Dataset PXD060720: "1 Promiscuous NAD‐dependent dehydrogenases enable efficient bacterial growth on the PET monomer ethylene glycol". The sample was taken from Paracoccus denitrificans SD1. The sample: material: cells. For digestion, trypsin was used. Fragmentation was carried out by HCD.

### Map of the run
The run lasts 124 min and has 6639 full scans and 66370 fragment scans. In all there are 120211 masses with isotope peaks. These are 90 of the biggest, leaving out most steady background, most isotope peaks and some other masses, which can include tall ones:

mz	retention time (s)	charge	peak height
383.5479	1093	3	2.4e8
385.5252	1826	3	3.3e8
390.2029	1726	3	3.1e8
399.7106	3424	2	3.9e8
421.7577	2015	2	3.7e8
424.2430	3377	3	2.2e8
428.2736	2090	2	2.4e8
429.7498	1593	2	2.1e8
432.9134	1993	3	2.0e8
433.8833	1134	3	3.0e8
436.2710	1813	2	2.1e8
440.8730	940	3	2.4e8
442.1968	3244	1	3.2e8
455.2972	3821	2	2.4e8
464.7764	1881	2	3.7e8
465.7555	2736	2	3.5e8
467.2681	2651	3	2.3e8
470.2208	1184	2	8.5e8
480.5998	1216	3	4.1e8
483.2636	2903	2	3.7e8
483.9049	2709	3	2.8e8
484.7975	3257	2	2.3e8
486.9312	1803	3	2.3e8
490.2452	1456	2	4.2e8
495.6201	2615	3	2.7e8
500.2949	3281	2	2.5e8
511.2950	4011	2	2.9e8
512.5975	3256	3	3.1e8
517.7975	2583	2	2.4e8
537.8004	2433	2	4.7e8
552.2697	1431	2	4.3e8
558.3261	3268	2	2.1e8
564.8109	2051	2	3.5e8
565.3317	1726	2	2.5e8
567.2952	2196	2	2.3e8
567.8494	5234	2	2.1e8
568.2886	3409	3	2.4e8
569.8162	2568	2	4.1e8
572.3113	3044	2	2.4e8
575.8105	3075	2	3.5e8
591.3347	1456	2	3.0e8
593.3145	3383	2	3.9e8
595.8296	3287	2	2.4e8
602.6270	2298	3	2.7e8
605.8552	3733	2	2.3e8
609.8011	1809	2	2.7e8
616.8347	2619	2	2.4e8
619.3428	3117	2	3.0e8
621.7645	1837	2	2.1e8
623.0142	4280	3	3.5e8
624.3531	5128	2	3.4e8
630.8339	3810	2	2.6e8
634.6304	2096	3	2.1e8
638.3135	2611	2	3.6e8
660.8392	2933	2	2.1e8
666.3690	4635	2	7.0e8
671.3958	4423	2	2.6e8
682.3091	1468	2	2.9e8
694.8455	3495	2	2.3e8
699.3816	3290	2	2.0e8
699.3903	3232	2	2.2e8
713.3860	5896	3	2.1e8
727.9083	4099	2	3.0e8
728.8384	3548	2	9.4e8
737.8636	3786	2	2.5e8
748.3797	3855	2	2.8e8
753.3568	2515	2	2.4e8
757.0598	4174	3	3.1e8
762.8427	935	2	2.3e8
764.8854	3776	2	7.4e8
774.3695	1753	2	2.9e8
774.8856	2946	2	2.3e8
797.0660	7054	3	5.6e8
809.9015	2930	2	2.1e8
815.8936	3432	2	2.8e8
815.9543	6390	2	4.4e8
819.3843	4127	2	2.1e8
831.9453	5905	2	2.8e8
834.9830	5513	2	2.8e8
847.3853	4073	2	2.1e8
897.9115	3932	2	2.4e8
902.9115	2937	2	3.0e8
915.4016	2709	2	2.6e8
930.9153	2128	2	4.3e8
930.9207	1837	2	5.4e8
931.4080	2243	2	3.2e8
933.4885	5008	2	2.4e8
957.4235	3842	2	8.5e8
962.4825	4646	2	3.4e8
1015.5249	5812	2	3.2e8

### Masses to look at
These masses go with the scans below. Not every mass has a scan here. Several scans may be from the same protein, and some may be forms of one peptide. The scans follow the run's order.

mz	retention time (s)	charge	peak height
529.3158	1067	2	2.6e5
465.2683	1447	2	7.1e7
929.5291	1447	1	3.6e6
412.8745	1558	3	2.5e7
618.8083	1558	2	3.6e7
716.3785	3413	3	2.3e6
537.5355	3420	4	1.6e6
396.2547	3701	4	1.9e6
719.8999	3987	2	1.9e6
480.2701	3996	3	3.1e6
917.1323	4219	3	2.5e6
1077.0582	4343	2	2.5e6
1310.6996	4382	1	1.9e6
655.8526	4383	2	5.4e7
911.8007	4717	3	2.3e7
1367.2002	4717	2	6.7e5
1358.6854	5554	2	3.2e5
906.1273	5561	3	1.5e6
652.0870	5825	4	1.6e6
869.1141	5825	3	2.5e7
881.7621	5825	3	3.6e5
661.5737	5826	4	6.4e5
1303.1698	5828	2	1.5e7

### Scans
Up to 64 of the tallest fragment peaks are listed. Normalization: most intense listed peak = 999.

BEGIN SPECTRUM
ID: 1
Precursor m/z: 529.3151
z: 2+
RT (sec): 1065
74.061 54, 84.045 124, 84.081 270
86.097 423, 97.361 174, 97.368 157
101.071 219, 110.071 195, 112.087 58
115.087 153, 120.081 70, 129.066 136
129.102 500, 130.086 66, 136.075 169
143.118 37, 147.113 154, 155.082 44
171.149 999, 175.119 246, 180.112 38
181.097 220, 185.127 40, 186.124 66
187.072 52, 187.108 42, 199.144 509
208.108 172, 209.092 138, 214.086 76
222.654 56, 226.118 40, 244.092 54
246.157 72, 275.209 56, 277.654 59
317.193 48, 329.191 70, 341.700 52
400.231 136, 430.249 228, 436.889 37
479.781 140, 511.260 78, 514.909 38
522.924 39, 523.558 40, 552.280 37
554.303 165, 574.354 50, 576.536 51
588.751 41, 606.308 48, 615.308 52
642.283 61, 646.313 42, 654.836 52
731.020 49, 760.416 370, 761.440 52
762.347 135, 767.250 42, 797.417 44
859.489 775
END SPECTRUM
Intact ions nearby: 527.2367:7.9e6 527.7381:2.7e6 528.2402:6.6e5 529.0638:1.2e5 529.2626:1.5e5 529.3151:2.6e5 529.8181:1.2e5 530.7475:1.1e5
Assignments:
- 147.11: y1
- 275.21: y2
- 574.35: y5
- 760.42: y7
- 859.49: y8
- 430.25: y8++
- 479.78: y9++
- 199.14: b2
- 129.10: y1-H2O
- 130.09: y1-NH3
- 171.15: a2
- 187.07: internal-GE
- 244.09: internal-GEG
- 84.05: imm E-H2O
- 84.08: imm K-NH3
- 86.10: imm L/I
Call: VVVGEGIEKK
Probability: 0.99
Protein: Elongation factor Ts (tsf, A1B8E8)

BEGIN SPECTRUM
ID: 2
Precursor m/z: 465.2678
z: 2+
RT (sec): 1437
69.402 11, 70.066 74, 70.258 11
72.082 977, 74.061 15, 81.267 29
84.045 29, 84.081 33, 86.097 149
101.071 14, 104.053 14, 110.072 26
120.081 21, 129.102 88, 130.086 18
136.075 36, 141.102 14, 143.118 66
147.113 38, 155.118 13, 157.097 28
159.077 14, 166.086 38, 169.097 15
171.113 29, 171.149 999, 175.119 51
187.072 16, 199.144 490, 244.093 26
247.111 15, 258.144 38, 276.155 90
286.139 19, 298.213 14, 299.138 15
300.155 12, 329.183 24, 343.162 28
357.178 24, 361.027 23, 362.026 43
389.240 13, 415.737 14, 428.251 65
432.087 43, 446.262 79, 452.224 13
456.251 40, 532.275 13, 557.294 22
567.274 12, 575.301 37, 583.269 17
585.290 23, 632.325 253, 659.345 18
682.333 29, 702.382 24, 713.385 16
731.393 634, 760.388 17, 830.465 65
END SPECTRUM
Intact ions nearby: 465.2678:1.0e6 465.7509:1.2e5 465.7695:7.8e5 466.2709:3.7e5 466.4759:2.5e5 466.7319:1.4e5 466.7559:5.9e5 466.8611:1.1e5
Compared with scan 1, this peptide measures about 128.09 Da lighter. Shared peaks include scan 1's b2 and y1. Moved by the same mass, divided by the ion's charge: that scan's y5 to 446.26 (y4 here), y7 to 632.33 (y6 here), y8 to 731.39 (y7 here), y9++ to 415.74 (y8++ here).
Assignments:
- 147.11: y1
- 276.16: y2
- 389.24: y3
- 446.26: y4
- 575.30: y5
- 632.33: y6
- 731.39: y7
- 830.47: y8
- 415.74: y8++
- 199.14: b2
- 298.21: b3
- 129.10: y1-H2O
- 130.09: y1-NH3
- 258.14: y2-H2O
- 428.25: y4-H2O
- 557.29: y5-H2O
- 713.39: y7-H2O
- 171.15: a2
- 143.12: internal-GI-CO
- 157.10: internal-VG
- 159.08: internal-GE-CO
- 171.11: internal-GI
- 187.07: internal-GE
- 244.09: internal-GEG
- 286.14: internal-VGE
- 300.16: internal-EGI
- 343.16: internal-VGEG
- 357.18: internal-GEGI
- 72.08: imm V
- 84.05: imm E-H2O
- 84.08: imm K-NH3
- 86.10: imm L/I
Call: VVVGEGIEK
Probability: 0.99
Protein: Elongation factor Ts (tsf, A1B8E8)

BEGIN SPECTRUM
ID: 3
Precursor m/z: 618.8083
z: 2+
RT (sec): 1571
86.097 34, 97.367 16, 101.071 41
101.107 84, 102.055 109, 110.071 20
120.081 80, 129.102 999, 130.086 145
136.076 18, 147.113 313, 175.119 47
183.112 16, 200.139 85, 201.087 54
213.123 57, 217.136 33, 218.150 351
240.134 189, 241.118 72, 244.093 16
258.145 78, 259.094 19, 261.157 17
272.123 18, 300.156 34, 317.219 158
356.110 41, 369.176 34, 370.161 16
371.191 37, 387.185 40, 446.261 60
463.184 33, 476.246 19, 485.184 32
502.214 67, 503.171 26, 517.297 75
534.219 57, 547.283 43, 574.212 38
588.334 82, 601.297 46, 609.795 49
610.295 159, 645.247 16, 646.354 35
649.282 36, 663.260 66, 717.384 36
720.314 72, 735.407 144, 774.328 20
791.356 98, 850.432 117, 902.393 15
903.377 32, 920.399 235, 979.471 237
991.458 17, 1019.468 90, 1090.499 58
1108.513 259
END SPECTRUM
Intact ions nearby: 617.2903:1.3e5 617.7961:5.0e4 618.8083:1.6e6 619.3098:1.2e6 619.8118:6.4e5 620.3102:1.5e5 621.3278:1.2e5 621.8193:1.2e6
Assignments:
- 147.11: y1
- 218.15: y2
- 317.22: y3
- 446.26: y4
- 517.30: y5
- 588.33: y6
- 735.41: y7
- 850.43: y8
- 979.47: y9
- 1108.51: y10
- 258.15: b2
- 387.19: b3
- 502.21: b4
- 649.28: b5
- 720.31: b6
- 791.36: b7
- 920.40: b8
- 1019.47: b9
- 1090.50: b10
- 129.10: y1-H2O
- 130.09: y1-NH3
- 200.14: y2-H2O
- 240.13: b2-H2O
- 241.12: b2-NH3
- 369.18: b3-H2O
- 370.16: b3-NH3
- 485.18: b4-NH3
- 774.33: b7-NH3
- 902.39: b8-H2O
- 903.38: b8-NH3
- 101.11: a1
- 610.30: parent-NH3++
- 201.09: internal-AE
- 259.09: internal-EE
- 272.12: internal-AAE
- 300.16: internal-AEV
- 371.19: internal-AAEV
- 463.18: internal-EDFA
- 102.06: imm E
- 120.08: imm F
Call: KEEDFAAEVAK
Probability: 0.99
Protein: Elongation factor Ts (tsf, A1B8E8)

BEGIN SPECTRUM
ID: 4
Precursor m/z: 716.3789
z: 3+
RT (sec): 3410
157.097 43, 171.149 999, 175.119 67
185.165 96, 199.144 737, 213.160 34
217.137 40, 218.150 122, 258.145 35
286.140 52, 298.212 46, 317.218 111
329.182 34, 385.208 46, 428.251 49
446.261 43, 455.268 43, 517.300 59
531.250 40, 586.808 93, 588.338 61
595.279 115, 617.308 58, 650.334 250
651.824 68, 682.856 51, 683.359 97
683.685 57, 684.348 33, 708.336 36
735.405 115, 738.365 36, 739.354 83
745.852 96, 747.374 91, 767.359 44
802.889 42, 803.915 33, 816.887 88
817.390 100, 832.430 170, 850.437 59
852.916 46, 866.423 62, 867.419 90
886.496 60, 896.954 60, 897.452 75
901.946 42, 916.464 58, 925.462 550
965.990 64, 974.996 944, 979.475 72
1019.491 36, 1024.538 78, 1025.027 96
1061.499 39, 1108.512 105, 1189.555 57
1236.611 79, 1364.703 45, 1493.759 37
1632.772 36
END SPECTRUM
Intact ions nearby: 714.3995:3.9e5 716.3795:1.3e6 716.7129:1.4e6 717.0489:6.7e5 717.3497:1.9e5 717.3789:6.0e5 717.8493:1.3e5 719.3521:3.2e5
Compared with scan 3, this peptide measures about 910.51 Da heavier. The peaks in common include that scan's y3, y4, y5, y6, y7, y8, y9 and y10.
Assignments:
- 218.15: y2
- 317.22: y3
- 446.26: y4
- 517.30: y5
- 588.34: y6
- 735.41: y7
- 850.44: y8
- 979.48: y9
- 1108.51: y10
- 1236.61: y11
- 1364.70: y12
- 682.86: y12++
- 1493.76: y13
- 747.37: y13++
- 803.92: y14++
- 832.43: y15++
- 896.95: y16++
- 925.46: y17++
- 617.31: y17+++
- 975.00: y18++
- 650.33: y18+++
- 1024.54: y19++
- 683.36: y19+++
- 199.14: b2
- 298.21: b3
- 428.25: y4-H2O
- 738.37: y13-H2O++
- 916.46: y17-H2O++
- 965.99: y18-H2O++
- 171.15: a2
- 157.10: internal-VG
- 258.15: internal-EK
- 286.14: internal-VGE
- 385.21: internal-VVGE
- 897.45: y16++ 13C
Call: VVVGEGIEKKEEDFAAEVAK
Probability: 0.99
Protein: Elongation factor Ts (tsf, A1B8E8)

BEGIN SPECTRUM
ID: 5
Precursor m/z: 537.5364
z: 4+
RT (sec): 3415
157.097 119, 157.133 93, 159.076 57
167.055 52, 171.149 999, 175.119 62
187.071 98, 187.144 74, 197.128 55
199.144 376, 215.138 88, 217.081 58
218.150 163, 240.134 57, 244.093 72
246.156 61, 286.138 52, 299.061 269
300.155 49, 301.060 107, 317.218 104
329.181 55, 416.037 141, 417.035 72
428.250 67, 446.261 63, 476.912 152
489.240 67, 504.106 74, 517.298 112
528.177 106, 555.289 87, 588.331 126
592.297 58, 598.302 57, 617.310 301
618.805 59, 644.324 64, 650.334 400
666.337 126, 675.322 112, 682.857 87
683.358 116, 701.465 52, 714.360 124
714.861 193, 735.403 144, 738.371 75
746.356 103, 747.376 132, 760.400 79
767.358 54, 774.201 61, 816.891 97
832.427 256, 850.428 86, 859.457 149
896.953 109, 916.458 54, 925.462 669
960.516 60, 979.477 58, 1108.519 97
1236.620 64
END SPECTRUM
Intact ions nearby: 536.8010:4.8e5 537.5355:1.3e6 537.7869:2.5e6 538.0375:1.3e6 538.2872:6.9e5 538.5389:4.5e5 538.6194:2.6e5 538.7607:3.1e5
Same neutral mass as scan 4, in a different charge state and at about the same time. Shared peaks include that scan's y12++, y13++, y15++, y16++, y17++, y17+++, y18+++ and y19+++.
Assignments:
- 218.15: y2
- 317.22: y3
- 446.26: y4
- 517.30: y5
- 588.33: y6
- 735.40: y7
- 850.43: y8
- 979.48: y9
- 1108.52: y10
- 1236.62: y11
- 618.81: y11++
- 682.86: y12++
- 747.38: y13++
- 832.43: y15++
- 555.29: y15+++
- 896.95: y16++
- 598.30: y16+++
- 925.46: y17++
- 617.31: y17+++
- 650.33: y18+++
- 683.36: y19+++
- 199.14: b2
- 428.25: y4-H2O
- 738.37: y13-H2O++
- 916.46: y17-H2O++
- 171.15: a2
- 157.10: internal-VG
- 159.08: internal-GE-CO
- 187.07: internal-GE
- 244.09: internal-GEG
- 286.14: internal-VGE
- 300.16: internal-EGI
Call: VVVGEGIEKKEEDFAAEVAK
Probability: 0.99
Protein: Elongation factor Ts (tsf, A1B8E8)

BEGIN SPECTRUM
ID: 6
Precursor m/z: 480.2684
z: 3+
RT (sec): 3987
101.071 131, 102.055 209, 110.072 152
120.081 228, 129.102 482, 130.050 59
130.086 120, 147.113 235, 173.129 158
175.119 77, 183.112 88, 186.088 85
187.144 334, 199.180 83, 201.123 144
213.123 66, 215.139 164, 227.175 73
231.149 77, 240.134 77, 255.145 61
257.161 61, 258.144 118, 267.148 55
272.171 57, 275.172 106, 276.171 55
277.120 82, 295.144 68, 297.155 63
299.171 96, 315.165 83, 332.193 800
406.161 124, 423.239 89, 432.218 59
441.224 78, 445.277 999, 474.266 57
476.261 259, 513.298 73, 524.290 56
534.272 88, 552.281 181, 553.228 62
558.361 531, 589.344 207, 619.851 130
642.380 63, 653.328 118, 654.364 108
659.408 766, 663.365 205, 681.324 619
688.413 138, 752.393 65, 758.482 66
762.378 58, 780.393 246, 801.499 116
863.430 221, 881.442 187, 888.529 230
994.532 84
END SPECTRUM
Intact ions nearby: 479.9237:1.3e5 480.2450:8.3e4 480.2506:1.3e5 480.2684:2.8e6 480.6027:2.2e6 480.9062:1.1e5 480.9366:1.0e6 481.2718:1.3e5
Assignments:
- 147.11: y1
- 275.17: y2
- 332.19: y3
- 445.28: y4
- 558.36: y5
- 659.41: y6
- 758.48: y7
- 276.17: b2
- 423.24: b3
- 552.28: b4
- 681.32: b5
- 780.39: b6
- 881.44: b7
- 441.22: b7++
- 994.53: b8
- 129.10: y1-H2O
- 130.09: y1-NH3
- 257.16: y2-H2O
- 258.14: y2-NH3
- 315.17: y3-NH3
- 642.38: y6-NH3
- 534.27: b4-H2O
- 762.38: b6-H2O
- 863.43: b7-H2O
- 432.22: b7-H2O++
- 524.29: a4
- 653.33: a5
- 752.39: a6
- 474.27: parent-H2O+++
- 173.13: internal-VT-CO
- 183.11: internal-VT-H2O
- 186.09: internal-GQ
- 187.14: internal-TL-CO
- 199.18: internal-LL-CO
- 201.12: internal-VT
- 215.14: internal-TL
- 227.18: internal-LL
- 267.15: internal-FF-CO
- 277.12: internal-FE
- 295.14: internal-FF
- 299.17: internal-LGQ
- 406.16: internal-FEE
- 553.23: internal-FFEE
- 101.07: imm Q
- 102.06: imm E
- 120.08: imm F
Call: KFFEEVTLLGQK
Probability: 0.99
Protein: Elongation factor Ts (tsf, A1B8E8)

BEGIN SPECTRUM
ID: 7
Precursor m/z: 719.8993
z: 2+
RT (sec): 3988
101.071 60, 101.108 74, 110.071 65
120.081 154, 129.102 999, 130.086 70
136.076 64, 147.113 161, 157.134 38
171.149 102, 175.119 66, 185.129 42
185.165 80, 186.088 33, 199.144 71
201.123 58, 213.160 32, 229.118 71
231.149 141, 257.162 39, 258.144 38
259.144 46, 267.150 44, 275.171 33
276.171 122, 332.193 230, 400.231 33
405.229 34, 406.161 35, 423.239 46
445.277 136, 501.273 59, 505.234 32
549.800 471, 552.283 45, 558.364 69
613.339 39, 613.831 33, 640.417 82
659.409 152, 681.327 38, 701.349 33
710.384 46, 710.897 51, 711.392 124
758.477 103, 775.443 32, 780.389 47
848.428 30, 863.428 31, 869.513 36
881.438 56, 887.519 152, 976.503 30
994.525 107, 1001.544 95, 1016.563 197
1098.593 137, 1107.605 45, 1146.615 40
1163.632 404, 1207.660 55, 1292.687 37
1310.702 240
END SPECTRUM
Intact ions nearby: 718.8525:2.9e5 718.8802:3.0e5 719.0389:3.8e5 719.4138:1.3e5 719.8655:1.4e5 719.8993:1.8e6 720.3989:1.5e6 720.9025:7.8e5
Same neutral mass as scan 6, at another charge and at about the same time. The peaks in common include that scan's b8, y1, y2, y3, y4, y5, y6 and y7.
Assignments:
- 147.11: y1
- 275.17: y2
- 332.19: y3
- 445.28: y4
- 558.36: y5
- 659.41: y6
- 758.48: y7
- 887.52: y8
- 1016.56: y9
- 1163.63: y10
- 1310.70: y11
- 276.17: b2
- 423.24: b3
- 552.28: b4
- 681.33: b5
- 780.39: b6
- 881.44: b7
- 994.53: b8
- 1107.61: b9
- 1292.69: b11
- 129.10: y1-H2O
- 130.09: y1-NH3
- 257.16: y2-H2O
- 258.14: y2-NH3
- 869.51: y8-H2O
- 259.14: b2-NH3
- 405.23: b3-H2O
- 863.43: b7-H2O
- 1146.62: b10-H2O
- 101.11: a1
- 710.90: parent-H2O++
- 711.39: parent-NH3++
- 186.09: internal-GQ
- 201.12: internal-VT
- 229.12: internal-EV
- 406.16: internal-FEE
- 101.07: imm Q
- 120.08: imm F
Call: KFFEEVTLLGQK
Probability: 0.99
Protein: Elongation factor Ts (tsf, A1B8E8)

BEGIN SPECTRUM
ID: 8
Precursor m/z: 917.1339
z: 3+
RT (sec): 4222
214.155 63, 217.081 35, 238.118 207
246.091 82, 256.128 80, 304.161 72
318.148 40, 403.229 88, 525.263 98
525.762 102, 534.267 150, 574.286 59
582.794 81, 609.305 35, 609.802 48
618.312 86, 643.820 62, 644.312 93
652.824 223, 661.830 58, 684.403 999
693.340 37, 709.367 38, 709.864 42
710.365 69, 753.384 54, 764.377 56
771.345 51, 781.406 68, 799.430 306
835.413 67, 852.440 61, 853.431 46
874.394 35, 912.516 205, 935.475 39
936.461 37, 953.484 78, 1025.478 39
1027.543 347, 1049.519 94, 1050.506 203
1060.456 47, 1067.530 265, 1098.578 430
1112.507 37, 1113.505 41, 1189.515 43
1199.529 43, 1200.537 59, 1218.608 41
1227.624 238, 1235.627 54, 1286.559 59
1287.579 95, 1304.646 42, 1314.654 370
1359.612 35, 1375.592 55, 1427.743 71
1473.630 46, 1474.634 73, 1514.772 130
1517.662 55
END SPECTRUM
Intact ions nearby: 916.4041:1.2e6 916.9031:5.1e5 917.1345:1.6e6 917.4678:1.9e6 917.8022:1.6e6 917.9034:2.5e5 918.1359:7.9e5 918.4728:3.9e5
Assignments:
- 304.16: y2
- 403.23: y3
- 684.40: y6
- 799.43: y7
- 912.52: y8
- 1027.54: y9
- 1098.58: y10
- 1227.62: y11
- 1314.65: y12
- 1427.74: y13
- 1514.77: y14
- 710.37: b6
- 781.41: b7
- 852.44: b8
- 953.48: b9
- 1067.53: b10
- 534.27: b10++
- 582.79: b11++
- 1235.63: b12
- 618.31: b12++
- 661.83: b13++
- 693.34: b6-NH3
- 764.38: b7-NH3
- 835.41: b8-NH3
- 935.48: b9-H2O
- 936.46: b9-NH3
- 1049.52: b10-H2O
- 1050.51: b10-NH3
- 525.26: b10-H2O++
- 525.76: b10-NH3++
- 574.29: b11-NH3++
- 609.31: b12-H2O++
- 609.80: b12-NH3++
- 1304.65: b13-H2O
- 652.82: b13-H2O++
- 709.37: b14-H2O++
- 709.86: b14-NH3++
- 214.16: a2
- 217.08: internal-SE
- 238.12: internal-PAS-H2O
- 256.13: internal-PAS
Call: QIAM(+15.99)HIAATNPASLSEADLDPALVER
Probability: 0.99
Protein: Elongation factor Ts (tsf, A1B8E8)

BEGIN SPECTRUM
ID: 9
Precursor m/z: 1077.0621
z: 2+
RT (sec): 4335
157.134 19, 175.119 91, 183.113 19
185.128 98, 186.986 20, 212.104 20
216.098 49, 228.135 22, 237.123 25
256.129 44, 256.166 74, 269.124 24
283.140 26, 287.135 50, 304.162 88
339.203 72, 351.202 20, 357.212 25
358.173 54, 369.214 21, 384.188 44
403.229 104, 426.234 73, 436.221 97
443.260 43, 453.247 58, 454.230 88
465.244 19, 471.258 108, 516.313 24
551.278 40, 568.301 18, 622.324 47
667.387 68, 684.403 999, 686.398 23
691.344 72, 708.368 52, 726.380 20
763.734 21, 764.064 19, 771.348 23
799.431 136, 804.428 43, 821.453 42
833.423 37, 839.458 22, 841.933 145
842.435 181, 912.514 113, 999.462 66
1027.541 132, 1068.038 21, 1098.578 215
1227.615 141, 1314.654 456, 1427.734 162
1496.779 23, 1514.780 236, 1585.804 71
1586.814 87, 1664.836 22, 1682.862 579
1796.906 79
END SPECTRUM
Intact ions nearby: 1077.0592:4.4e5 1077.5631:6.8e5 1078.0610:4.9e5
Compared with scan 8, the neutral mass is about 596.27 Da lighter. The peaks in common include scan 8's y7, y8, y9, y10, y11, y12, y13 and y14. Moved by the same mass: scan 8's b8 to 256.17 (b3 here), b9 to 357.21 (b4 here), b10 to 471.26 (b5 here).
Assignments:
- 175.12: y1
- 304.16: y2
- 403.23: y3
- 516.31: y4
- 684.40: y6
- 799.43: y7
- 912.51: y8
- 1027.54: y9
- 1098.58: y10
- 1227.62: y11
- 1314.65: y12
- 1427.73: y13
- 1514.78: y14
- 1585.80: y15
- 1682.86: y16
- 841.93: y16++
- 1796.91: y17
- 185.13: b2
- 256.17: b3
- 357.21: b4
- 471.26: b5
- 726.38: b8
- 839.46: b9
- 287.14: y2-NH3
- 1664.84: y16-H2O
- 833.42: y16-NH3++
- 339.20: b4-H2O
- 453.25: b5-H2O
- 454.23: b5-NH3
- 551.28: b6-NH3
- 622.32: b7-NH3
- 708.37: b8-H2O
- 821.45: b9-H2O
- 157.13: a2
- 443.26: a5
- 212.10: internal-NP
- 216.10: internal-TN
- 256.13: internal-PAS
- 283.14: internal-NPA
- 358.17: internal-AATN
- 369.21: internal-PASL
- 384.19: internal-ATNP
- 842.44: y16++ 13C
- 1586.81: y15 13C
Call: IAATNPASLSEADLDPALVER
Probability: 0.99
Protein: Elongation factor Ts (tsf, A1B8E8)

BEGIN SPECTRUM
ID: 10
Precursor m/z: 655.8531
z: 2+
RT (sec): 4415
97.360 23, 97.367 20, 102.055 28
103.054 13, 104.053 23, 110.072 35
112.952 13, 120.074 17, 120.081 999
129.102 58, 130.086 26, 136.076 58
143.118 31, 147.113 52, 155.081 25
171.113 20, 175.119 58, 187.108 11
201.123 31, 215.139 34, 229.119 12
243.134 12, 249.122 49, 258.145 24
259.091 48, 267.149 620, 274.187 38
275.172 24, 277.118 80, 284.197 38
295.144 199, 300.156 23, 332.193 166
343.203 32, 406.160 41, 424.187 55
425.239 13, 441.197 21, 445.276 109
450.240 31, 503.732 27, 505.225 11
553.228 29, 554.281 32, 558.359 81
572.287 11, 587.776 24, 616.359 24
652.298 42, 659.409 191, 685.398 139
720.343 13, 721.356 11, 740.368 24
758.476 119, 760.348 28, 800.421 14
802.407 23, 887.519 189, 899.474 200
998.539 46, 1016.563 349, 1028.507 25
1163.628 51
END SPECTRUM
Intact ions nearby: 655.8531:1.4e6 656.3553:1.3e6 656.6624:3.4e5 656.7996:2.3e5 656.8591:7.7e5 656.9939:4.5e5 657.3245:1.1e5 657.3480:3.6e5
Compared with scan 6, the neutral mass is about 128.09 Da lighter. The peaks in common include that scan's y1, y2, y3, y4, y5, y6 and y7. Moved by the same mass: that scan's b3 to 295.14 (b2 here), b4 to 424.19 (b3 here), b5 to 553.23 (b4 here), b6 to 652.30 (b5 here).
Assignments:
- 147.11: y1
- 275.17: y2
- 332.19: y3
- 445.28: y4
- 558.36: y5
- 659.41: y6
- 758.48: y7
- 887.52: y8
- 1016.56: y9
- 1163.63: y10
- 295.14: b2
- 424.19: b3
- 553.23: b4
- 652.30: b5
- 129.10: y1-H2O
- 130.09: y1-NH3
- 258.15: y2-NH3
- 267.15: a2
- 143.12: internal-LG-CO
- 171.11: internal-LG
- 201.12: internal-VT
- 215.14: internal-TL
- 229.12: internal-EV
- 249.12: internal-FE-CO
- 259.09: internal-EE
- 277.12: internal-FE
- 284.20: internal-LLG
- 406.16: internal-FEE
- 505.23: internal-FEEV
- 102.06: imm E
- 120.08: imm F
Call: FFEEVTLLGQK
Probability: 0.99
Protein: Elongation factor Ts (tsf, A1B8E8)

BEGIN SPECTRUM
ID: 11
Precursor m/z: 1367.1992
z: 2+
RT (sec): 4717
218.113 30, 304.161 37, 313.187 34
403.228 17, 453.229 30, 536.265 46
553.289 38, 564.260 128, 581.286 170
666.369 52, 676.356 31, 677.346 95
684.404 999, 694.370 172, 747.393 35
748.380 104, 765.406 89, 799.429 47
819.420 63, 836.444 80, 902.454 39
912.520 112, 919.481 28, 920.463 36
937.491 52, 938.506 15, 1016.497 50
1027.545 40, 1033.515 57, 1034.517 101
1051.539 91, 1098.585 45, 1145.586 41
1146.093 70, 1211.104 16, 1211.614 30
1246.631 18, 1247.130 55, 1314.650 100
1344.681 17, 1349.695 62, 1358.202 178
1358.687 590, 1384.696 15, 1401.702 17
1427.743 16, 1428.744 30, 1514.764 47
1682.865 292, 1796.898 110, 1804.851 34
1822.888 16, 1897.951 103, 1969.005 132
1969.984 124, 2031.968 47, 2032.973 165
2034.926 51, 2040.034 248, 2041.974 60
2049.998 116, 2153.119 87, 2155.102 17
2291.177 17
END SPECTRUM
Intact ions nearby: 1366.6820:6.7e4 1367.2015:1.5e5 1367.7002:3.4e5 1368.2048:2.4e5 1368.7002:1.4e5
Relative to scan 8, this peptide measures about 16.00 Da lighter. Recurring here: scan 8's y6, y7, y8, y9, y10, y12, y13 and y14. Shifted by that mass: that scan's b6 to 694.37, b7 to 765.41, b8 to 836.44, b9 to 937.49, b10 to 1051.54.
Assignments:
- 304.16: y2
- 403.23: y3
- 684.40: y6
- 799.43: y7
- 912.52: y8
- 1027.55: y9
- 1098.59: y10
- 1314.65: y12
- 1427.74: y13
- 1514.76: y14
- 1682.87: y16
- 1796.90: y17
- 1897.95: y18
- 1969.01: y19
- 2040.03: y20
- 2153.12: y21
- 1145.59: y22++
- 1211.10: y23++
- 1246.63: y24++
- 313.19: b3
- 581.29: b5
- 694.37: b6
- 765.41: b7
- 836.44: b8
- 937.49: b9
- 1051.54: b10
- 2050.00: b20
- 564.26: b5-NH3
- 676.36: b6-H2O
- 677.35: b6-NH3
- 747.39: b7-H2O
- 748.38: b7-NH3
- 819.42: b8-NH3
- 919.48: b9-H2O
- 920.46: b9-NH3
- 1033.52: b10-H2O
- 1034.52: b10-NH3
- 1804.85: b18-NH3
- 2031.97: b20-H2O
- 2032.97: b20-NH3
- 1016.50: b20-H2O++
- 553.29: a5
- 1358.20: parent-H2O++
- 1358.69: parent-NH3++
- 453.23: internal-IAMH
- 1146.09: y22++ 13C
- 1211.61: y23++ 13C
Call: QIAMHIAATNPASLSEADLDPALVER
Probability: 0.99
Protein: Elongation factor Ts (tsf, A1B8E8)

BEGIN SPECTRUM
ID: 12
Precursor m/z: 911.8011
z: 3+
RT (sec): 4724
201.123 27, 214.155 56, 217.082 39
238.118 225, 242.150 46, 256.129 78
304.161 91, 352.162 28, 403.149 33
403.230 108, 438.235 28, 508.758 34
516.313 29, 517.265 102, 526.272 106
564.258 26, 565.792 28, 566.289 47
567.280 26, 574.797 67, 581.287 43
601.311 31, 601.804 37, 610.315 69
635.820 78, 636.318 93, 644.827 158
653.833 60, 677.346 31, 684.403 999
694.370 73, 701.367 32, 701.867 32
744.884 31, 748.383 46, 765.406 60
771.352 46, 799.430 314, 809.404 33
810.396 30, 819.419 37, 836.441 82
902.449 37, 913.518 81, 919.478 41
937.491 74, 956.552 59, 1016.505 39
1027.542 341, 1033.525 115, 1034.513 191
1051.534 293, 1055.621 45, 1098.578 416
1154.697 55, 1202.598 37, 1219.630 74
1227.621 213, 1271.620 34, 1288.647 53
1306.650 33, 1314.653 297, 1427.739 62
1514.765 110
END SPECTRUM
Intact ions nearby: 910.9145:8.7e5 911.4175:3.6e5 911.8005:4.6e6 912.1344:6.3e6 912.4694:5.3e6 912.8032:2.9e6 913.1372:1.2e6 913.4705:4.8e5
Same neutral mass as scan 11, in a different charge state and at about the same time. Recurring here: scan 11's y3, y6, y7, y9, y10, y12, y13 and y14.
Assignments:
- 304.16: y2
- 403.23: y3
- 516.31: y4
- 684.40: y6
- 799.43: y7
- 1027.54: y9
- 1098.58: y10
- 1227.62: y11
- 1314.65: y12
- 1427.74: y13
- 1514.77: y14
- 242.15: b2
- 581.29: b5
- 694.37: b6
- 765.41: b7
- 836.44: b8
- 937.49: b9
- 1051.53: b10
- 526.27: b10++
- 574.80: b11++
- 1219.63: b12
- 610.32: b12++
- 1306.65: b13
- 653.83: b13++
- 564.26: b5-NH3
- 677.35: b6-NH3
- 748.38: b7-NH3
- 819.42: b8-NH3
- 919.48: b9-H2O
- 1033.53: b10-H2O
- 1034.51: b10-NH3
- 517.27: b10-H2O++
- 565.79: b11-H2O++
- 566.29: b11-NH3++
- 1202.60: b12-NH3
- 601.31: b12-H2O++
- 601.80: b12-NH3++
- 1288.65: b13-H2O
- 644.83: b13-H2O++
- 701.37: b14-H2O++
- 701.87: b14-NH3++
- 744.88: b15-H2O++
- 809.40: b16-H2O++
- 1271.62: b25-NH3++
- 214.16: a2
- 201.12: internal-SL
- 217.08: internal-SE
- 238.12: internal-PAS-H2O
- 256.13: internal-PAS
- 403.15: internal-SEAD
Call: QIAMHIAATNPASLSEADLDPALVER
Probability: 0.99
Protein: Elongation factor Ts (tsf, A1B8E8)

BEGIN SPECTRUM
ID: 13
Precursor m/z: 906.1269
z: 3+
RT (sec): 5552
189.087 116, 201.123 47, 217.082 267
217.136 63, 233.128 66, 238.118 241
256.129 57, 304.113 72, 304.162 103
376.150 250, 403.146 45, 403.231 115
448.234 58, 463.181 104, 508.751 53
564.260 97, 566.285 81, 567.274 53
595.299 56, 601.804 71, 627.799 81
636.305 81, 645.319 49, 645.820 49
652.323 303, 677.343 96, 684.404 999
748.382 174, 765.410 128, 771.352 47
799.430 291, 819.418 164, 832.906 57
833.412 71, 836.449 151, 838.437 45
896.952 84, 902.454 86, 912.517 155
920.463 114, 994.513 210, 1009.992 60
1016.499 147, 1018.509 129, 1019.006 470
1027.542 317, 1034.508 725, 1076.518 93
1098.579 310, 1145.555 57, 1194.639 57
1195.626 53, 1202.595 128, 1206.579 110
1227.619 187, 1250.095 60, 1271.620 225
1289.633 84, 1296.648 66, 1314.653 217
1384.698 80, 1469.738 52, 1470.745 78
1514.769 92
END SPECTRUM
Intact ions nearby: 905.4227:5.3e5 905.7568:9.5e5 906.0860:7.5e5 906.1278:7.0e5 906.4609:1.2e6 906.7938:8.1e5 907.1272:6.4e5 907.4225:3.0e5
Against scan 12, this peptide measures about 17.02 Da lighter. The peaks in common include scan 12's y3, y6, y7, y9, y10, y11, y12 and y14. Shifted by that mass: that scan's b5 to 564.26, b6 to 677.34, b7 to 748.38, b8 to 819.42, b9 to 920.46.
Assignments:
- 304.16: y2
- 403.23: y3
- 684.40: y6
- 799.43: y7
- 912.52: y8
- 1027.54: y9
- 1098.58: y10
- 1227.62: y11
- 1314.65: y12
- 1514.77: y14
- 564.26: b5
- 677.34: b6
- 748.38: b7
- 819.42: b8
- 920.46: b9
- 1034.51: b10
- 566.29: b11++
- 1202.60: b12
- 601.80: b12++
- 1289.63: b13
- 645.32: b13++
- 1271.62: b25++
- 1296.65: y12-H2O
- 833.41: y16-NH3++
- 902.45: b9-H2O
- 1016.50: b10-H2O
- 508.75: b10-H2O++
- 1384.70: b14-H2O
- 189.09: internal-SE-CO
- 201.12: internal-SL
- 217.08: internal-SE
- 238.12: internal-PAS-H2O
- 256.13: internal-PAS
- 403.15: internal-SEAD
- 645.82: b13++ 13C
Call: (-17.03)-QIAMHIAATNPASLSEADLDPALVER
Probability: 0.99
Protein: Elongation factor Ts (tsf, A1B8E8)

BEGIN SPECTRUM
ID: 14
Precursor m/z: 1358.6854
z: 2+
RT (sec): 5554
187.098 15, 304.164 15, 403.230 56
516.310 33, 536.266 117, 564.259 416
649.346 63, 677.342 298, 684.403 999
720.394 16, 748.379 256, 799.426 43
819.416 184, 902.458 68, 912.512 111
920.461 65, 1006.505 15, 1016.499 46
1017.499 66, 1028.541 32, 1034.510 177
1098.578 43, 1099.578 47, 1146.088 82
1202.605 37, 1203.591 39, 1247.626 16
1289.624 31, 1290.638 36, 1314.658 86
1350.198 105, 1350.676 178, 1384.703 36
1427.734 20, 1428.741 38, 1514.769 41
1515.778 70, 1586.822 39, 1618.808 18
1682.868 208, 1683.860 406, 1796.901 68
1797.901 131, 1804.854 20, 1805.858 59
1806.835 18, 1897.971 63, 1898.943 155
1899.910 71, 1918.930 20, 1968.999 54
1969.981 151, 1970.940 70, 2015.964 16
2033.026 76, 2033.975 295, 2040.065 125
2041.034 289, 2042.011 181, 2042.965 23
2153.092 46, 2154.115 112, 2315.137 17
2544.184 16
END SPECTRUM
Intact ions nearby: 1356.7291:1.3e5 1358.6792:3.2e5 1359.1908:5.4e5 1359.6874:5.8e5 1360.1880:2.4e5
Same neutral mass as scan 13, at another charge and at about the same time. Recurring here: scan 13's y2, y3, y6, y7, y8, y10, y12 and y14.
Assignments:
- 304.16: y2
- 403.23: y3
- 516.31: y4
- 684.40: y6
- 799.43: y7
- 912.51: y8
- 1098.58: y10
- 1314.66: y12
- 1427.73: y13
- 1514.77: y14
- 1682.87: y16
- 1796.90: y17
- 1897.97: y18
- 1969.00: y19
- 2040.07: y20
- 2153.09: y21
- 564.26: b5
- 677.34: b6
- 748.38: b7
- 819.42: b8
- 920.46: b9
- 1034.51: b10
- 1202.61: b12
- 1289.62: b13
- 1618.81: b16
- 1804.85: b18
- 902.46: b9-H2O
- 1016.50: b10-H2O
- 1017.50: b10-NH3
- 1384.70: b14-H2O
- 1899.91: b19-H2O
- 2015.96: b20-NH3
- 536.27: a5
- 649.35: a6
- 1350.20: parent-NH3++
- 1099.58: y10 13C
- 1290.64: b13 13C
- 1515.78: y14 13C
- 1683.86: y16 13C
- 1797.90: y17 13C
Call: (-17.03)-QIAMHIAATNPASLSEADLDPALVER
Probability: 0.99
Protein: Elongation factor Ts (tsf, A1B8E8)

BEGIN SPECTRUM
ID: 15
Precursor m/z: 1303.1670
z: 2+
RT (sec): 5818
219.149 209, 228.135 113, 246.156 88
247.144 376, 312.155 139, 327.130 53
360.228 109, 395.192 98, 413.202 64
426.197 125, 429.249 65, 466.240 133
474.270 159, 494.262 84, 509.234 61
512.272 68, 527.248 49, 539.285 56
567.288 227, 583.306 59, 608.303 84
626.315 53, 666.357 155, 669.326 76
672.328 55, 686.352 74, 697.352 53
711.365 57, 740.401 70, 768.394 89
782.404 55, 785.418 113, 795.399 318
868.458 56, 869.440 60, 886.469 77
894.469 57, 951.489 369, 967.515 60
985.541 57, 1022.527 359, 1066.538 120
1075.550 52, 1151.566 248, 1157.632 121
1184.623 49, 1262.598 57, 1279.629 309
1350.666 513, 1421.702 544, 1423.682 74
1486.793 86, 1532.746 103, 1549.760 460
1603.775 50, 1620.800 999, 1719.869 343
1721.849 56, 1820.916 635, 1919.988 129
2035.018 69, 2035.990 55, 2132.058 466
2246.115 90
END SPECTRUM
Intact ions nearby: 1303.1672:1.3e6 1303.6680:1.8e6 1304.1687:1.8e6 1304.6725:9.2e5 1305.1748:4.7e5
Assignments:
- 246.16: y2
- 466.24: y4
- 567.29: y5
- 666.36: y6
- 795.40: y7
- 894.47: y8
- 951.49: y9
- 1022.53: y10
- 1151.57: y11
- 1279.63: y12
- 1350.67: y13
- 1421.70: y14
- 1549.76: y15
- 1620.80: y16
- 1719.87: y17
- 1820.92: y18
- 1919.99: y19
- 2035.02: y20
- 2132.06: y21
- 1066.54: y21++
- 2246.12: y22
- 247.14: b2
- 360.23: b3
- 474.27: b4
- 686.35: b6
- 785.42: b7
- 886.47: b8
- 985.54: b9
- 1184.62: b11
- 1262.60: y12-NH3
- 1532.75: y15-NH3
- 1603.78: y16-NH3
- 669.33: b6-NH3
- 768.39: b7-NH3
- 868.46: b8-H2O
- 869.44: b8-NH3
- 219.15: a2
- 228.14: internal-IN
- 312.16: internal-PDV
- 327.13: internal-NPD
- 413.20: internal-PDVT
- 426.20: internal-NPDV
- 512.27: internal-PDVTV
- 583.31: internal-PDVTVA
Call: FVINPDVTVAQAAQEAGVEVTGYAR
Probability: 0.99
Protein: Elongation factor Ts (tsf, A1B8E8)

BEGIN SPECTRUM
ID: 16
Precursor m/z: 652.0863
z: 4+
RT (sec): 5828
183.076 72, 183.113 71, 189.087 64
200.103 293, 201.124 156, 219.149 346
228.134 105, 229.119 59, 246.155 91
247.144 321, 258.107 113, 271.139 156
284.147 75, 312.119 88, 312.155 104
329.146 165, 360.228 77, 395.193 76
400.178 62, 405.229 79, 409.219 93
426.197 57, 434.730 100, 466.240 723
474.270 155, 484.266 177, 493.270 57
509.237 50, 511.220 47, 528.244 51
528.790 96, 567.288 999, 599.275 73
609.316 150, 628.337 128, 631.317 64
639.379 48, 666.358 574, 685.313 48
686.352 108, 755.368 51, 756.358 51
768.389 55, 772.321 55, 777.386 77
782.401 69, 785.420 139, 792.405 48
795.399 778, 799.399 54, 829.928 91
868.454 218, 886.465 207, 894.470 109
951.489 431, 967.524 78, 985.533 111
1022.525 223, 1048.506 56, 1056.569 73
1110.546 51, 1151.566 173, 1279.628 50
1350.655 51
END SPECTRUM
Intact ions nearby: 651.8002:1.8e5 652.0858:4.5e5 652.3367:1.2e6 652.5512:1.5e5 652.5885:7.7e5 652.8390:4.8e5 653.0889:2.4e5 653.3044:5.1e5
The same neutral mass as scan 15, in a different charge state and at about the same time. The peaks in common include that scan's y6, y7, y8, y9, y10, y11, y12 and y13.
Assignments:
- 246.16: y2
- 409.22: y3
- 466.24: y4
- 567.29: y5
- 284.15: y5++
- 666.36: y6
- 795.40: y7
- 894.47: y8
- 951.49: y9
- 1022.53: y10
- 1151.57: y11
- 1279.63: y12
- 1350.66: y13
- 247.14: b2
- 360.23: b3
- 474.27: b4
- 686.35: b6
- 785.42: b7
- 886.47: b8
- 985.53: b9
- 1056.57: b10
- 777.39: y7-H2O
- 631.32: y12-H2O++
- 768.39: b7-NH3
- 868.45: b8-H2O
- 967.52: b9-H2O
- 219.15: a2
- 183.11: internal-VT-H2O
- 200.10: internal-AQ
- 201.12: internal-VT
- 228.13: internal-IN
- 229.12: internal-VE
- 258.11: internal-QE
- 271.14: internal-AQA
- 312.16: internal-PDV
- 329.15: internal-AQE
- 426.20: internal-NPDV
Call: FVINPDVTVAQAAQEAGVEVTGYAR
Probability: 0.99
Protein: Elongation factor Ts (tsf, A1B8E8)

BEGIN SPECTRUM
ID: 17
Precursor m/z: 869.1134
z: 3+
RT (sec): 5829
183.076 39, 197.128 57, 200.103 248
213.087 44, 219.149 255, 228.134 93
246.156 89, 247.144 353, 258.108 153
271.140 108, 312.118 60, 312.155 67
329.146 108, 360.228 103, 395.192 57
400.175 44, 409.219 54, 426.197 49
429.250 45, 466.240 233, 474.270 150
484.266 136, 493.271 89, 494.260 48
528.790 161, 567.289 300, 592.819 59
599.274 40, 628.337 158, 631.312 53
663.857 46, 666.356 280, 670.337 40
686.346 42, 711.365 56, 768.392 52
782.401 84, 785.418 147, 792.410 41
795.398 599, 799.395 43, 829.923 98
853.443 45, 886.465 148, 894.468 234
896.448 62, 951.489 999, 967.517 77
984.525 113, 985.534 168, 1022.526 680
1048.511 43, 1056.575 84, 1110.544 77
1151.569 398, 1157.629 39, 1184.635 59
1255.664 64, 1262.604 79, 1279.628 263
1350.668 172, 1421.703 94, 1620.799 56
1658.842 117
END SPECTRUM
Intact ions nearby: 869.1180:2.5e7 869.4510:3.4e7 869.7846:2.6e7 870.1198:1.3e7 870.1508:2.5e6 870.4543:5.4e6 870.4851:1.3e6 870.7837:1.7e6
The same neutral mass as scan 15, at another charge and at about the same time. Recurring here: that scan's y8, y9, y10, y11, y12, y13, y14 and y16.
Assignments:
- 246.16: y2
- 409.22: y3
- 466.24: y4
- 567.29: y5
- 666.36: y6
- 795.40: y7
- 894.47: y8
- 951.49: y9
- 1022.53: y10
- 1151.57: y11
- 1279.63: y12
- 1350.67: y13
- 1421.70: y14
- 1620.80: y16
- 247.14: b2
- 360.23: b3
- 474.27: b4
- 686.35: b6
- 785.42: b7
- 886.47: b8
- 985.53: b9
- 1056.58: b10
- 1184.64: b11
- 1255.66: b12
- 1262.60: y12-NH3
- 631.31: y12-H2O++
- 768.39: b7-NH3
- 967.52: b9-H2O
- 219.15: a2
- 200.10: internal-AQ
- 213.09: internal-PD
- 228.13: internal-IN
- 258.11: internal-QE
- 271.14: internal-AQA
- 312.16: internal-PDV
- 329.15: internal-AQE
- 426.20: internal-NPDV
Call: FVINPDVTVAQAAQEAGVEVTGYAR
Probability: 0.99
Protein: Elongation factor Ts (tsf, A1B8E8)

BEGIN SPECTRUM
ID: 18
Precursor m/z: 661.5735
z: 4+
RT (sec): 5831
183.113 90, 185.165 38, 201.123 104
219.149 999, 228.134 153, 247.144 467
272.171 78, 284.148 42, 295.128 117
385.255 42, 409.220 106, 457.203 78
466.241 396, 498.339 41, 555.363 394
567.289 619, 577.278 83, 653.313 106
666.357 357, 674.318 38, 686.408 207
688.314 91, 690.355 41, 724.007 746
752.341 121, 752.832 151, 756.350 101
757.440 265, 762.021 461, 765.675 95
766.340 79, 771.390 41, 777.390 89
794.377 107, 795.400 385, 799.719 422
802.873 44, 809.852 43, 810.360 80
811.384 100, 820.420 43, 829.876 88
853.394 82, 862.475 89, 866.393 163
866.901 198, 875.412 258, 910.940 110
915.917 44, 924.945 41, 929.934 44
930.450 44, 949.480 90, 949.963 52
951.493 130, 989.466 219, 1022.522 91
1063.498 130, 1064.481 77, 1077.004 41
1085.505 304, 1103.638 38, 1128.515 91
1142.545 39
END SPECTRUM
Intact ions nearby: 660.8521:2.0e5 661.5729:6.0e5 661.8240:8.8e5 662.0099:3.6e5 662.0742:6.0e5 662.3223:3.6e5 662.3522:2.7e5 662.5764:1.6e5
Compared with scan 15, this peptide measures about 37.95 Da heavier. Recurring here: scan 15's b2, y4, y5, y6, y7, y9 and y10. Shifted by that mass, divided by the ion's charge: that scan's y21++ to 1085.51.
Assignments:
- 409.22: y3
- 466.24: y4
- 567.29: y5
- 284.15: y5++
- 666.36: y6
- 795.40: y7
- 951.49: y9
- 1022.52: y10
- 829.88: y16++
- 929.93: y18++
- 1085.51: y21++
- 247.14: b2
- 777.39: y7-H2O
- 1077.00: y21-NH3++
- 219.15: a2
- 228.13: internal-AGV
Call: FVINPDVTVAQAAQEAGVEVTGYAR, carrying a calcium ion in place of two protons (+37.947 Da) at an undetermined site
Probability: 0.90
Protein: Elongation factor Ts (tsf, A1B8E8)

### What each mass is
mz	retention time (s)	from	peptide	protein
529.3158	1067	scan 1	VVVGEGIEKK	tsf
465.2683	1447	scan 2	VVVGEGIEK	tsf
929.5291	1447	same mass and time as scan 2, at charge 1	VVVGEGIEK	tsf
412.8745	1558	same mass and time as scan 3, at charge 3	KEEDFAAEVAK	tsf
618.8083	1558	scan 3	KEEDFAAEVAK	tsf
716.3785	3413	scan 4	VVVGEGIEKKEEDFAAEVAK	tsf
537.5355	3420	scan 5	VVVGEGIEKKEEDFAAEVAK	tsf
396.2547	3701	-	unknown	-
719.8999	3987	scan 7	KFFEEVTLLGQK	tsf
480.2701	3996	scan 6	KFFEEVTLLGQK	tsf
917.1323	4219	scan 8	QIAM(+15.99)HIAATNPASLSEADLDPALVER	tsf
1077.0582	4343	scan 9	IAATNPASLSEADLDPALVER	tsf
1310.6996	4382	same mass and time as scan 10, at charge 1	FFEEVTLLGQK	tsf
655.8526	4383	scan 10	FFEEVTLLGQK	tsf
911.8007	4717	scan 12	QIAMHIAATNPASLSEADLDPALVER	tsf
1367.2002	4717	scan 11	QIAMHIAATNPASLSEADLDPALVER	tsf
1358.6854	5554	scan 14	(-17.03)-QIAMHIAATNPASLSEADLDPALVER	tsf
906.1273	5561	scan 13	(-17.03)-QIAMHIAATNPASLSEADLDPALVER	tsf
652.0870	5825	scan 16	FVINPDVTVAQAAQEAGVEVTGYAR	tsf
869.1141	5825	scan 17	FVINPDVTVAQAAQEAGVEVTGYAR	tsf
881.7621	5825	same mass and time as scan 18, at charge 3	FVINPDVTVAQAAQEAGVEVTGYAR, carrying a calcium ion in place of two protons (+37.947 Da) at an undetermined site	tsf
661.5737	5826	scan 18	FVINPDVTVAQAAQEAGVEVTGYAR with a calcium ion in place of two protons (+37.947 Da); the site is not settled	tsf
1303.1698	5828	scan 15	FVINPDVTVAQAAQEAGVEVTGYAR	tsf

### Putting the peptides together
- Scans 1, 2, 3, 4, 5, 6, 7, 8, 9, 10, 11, 12, 13, 14, 15, 16, 17 and 18: 9 peptides of Elongation factor Ts (tsf, A1B8E8). These scans cover residues 181-206 and 235-291 of its 296 residues.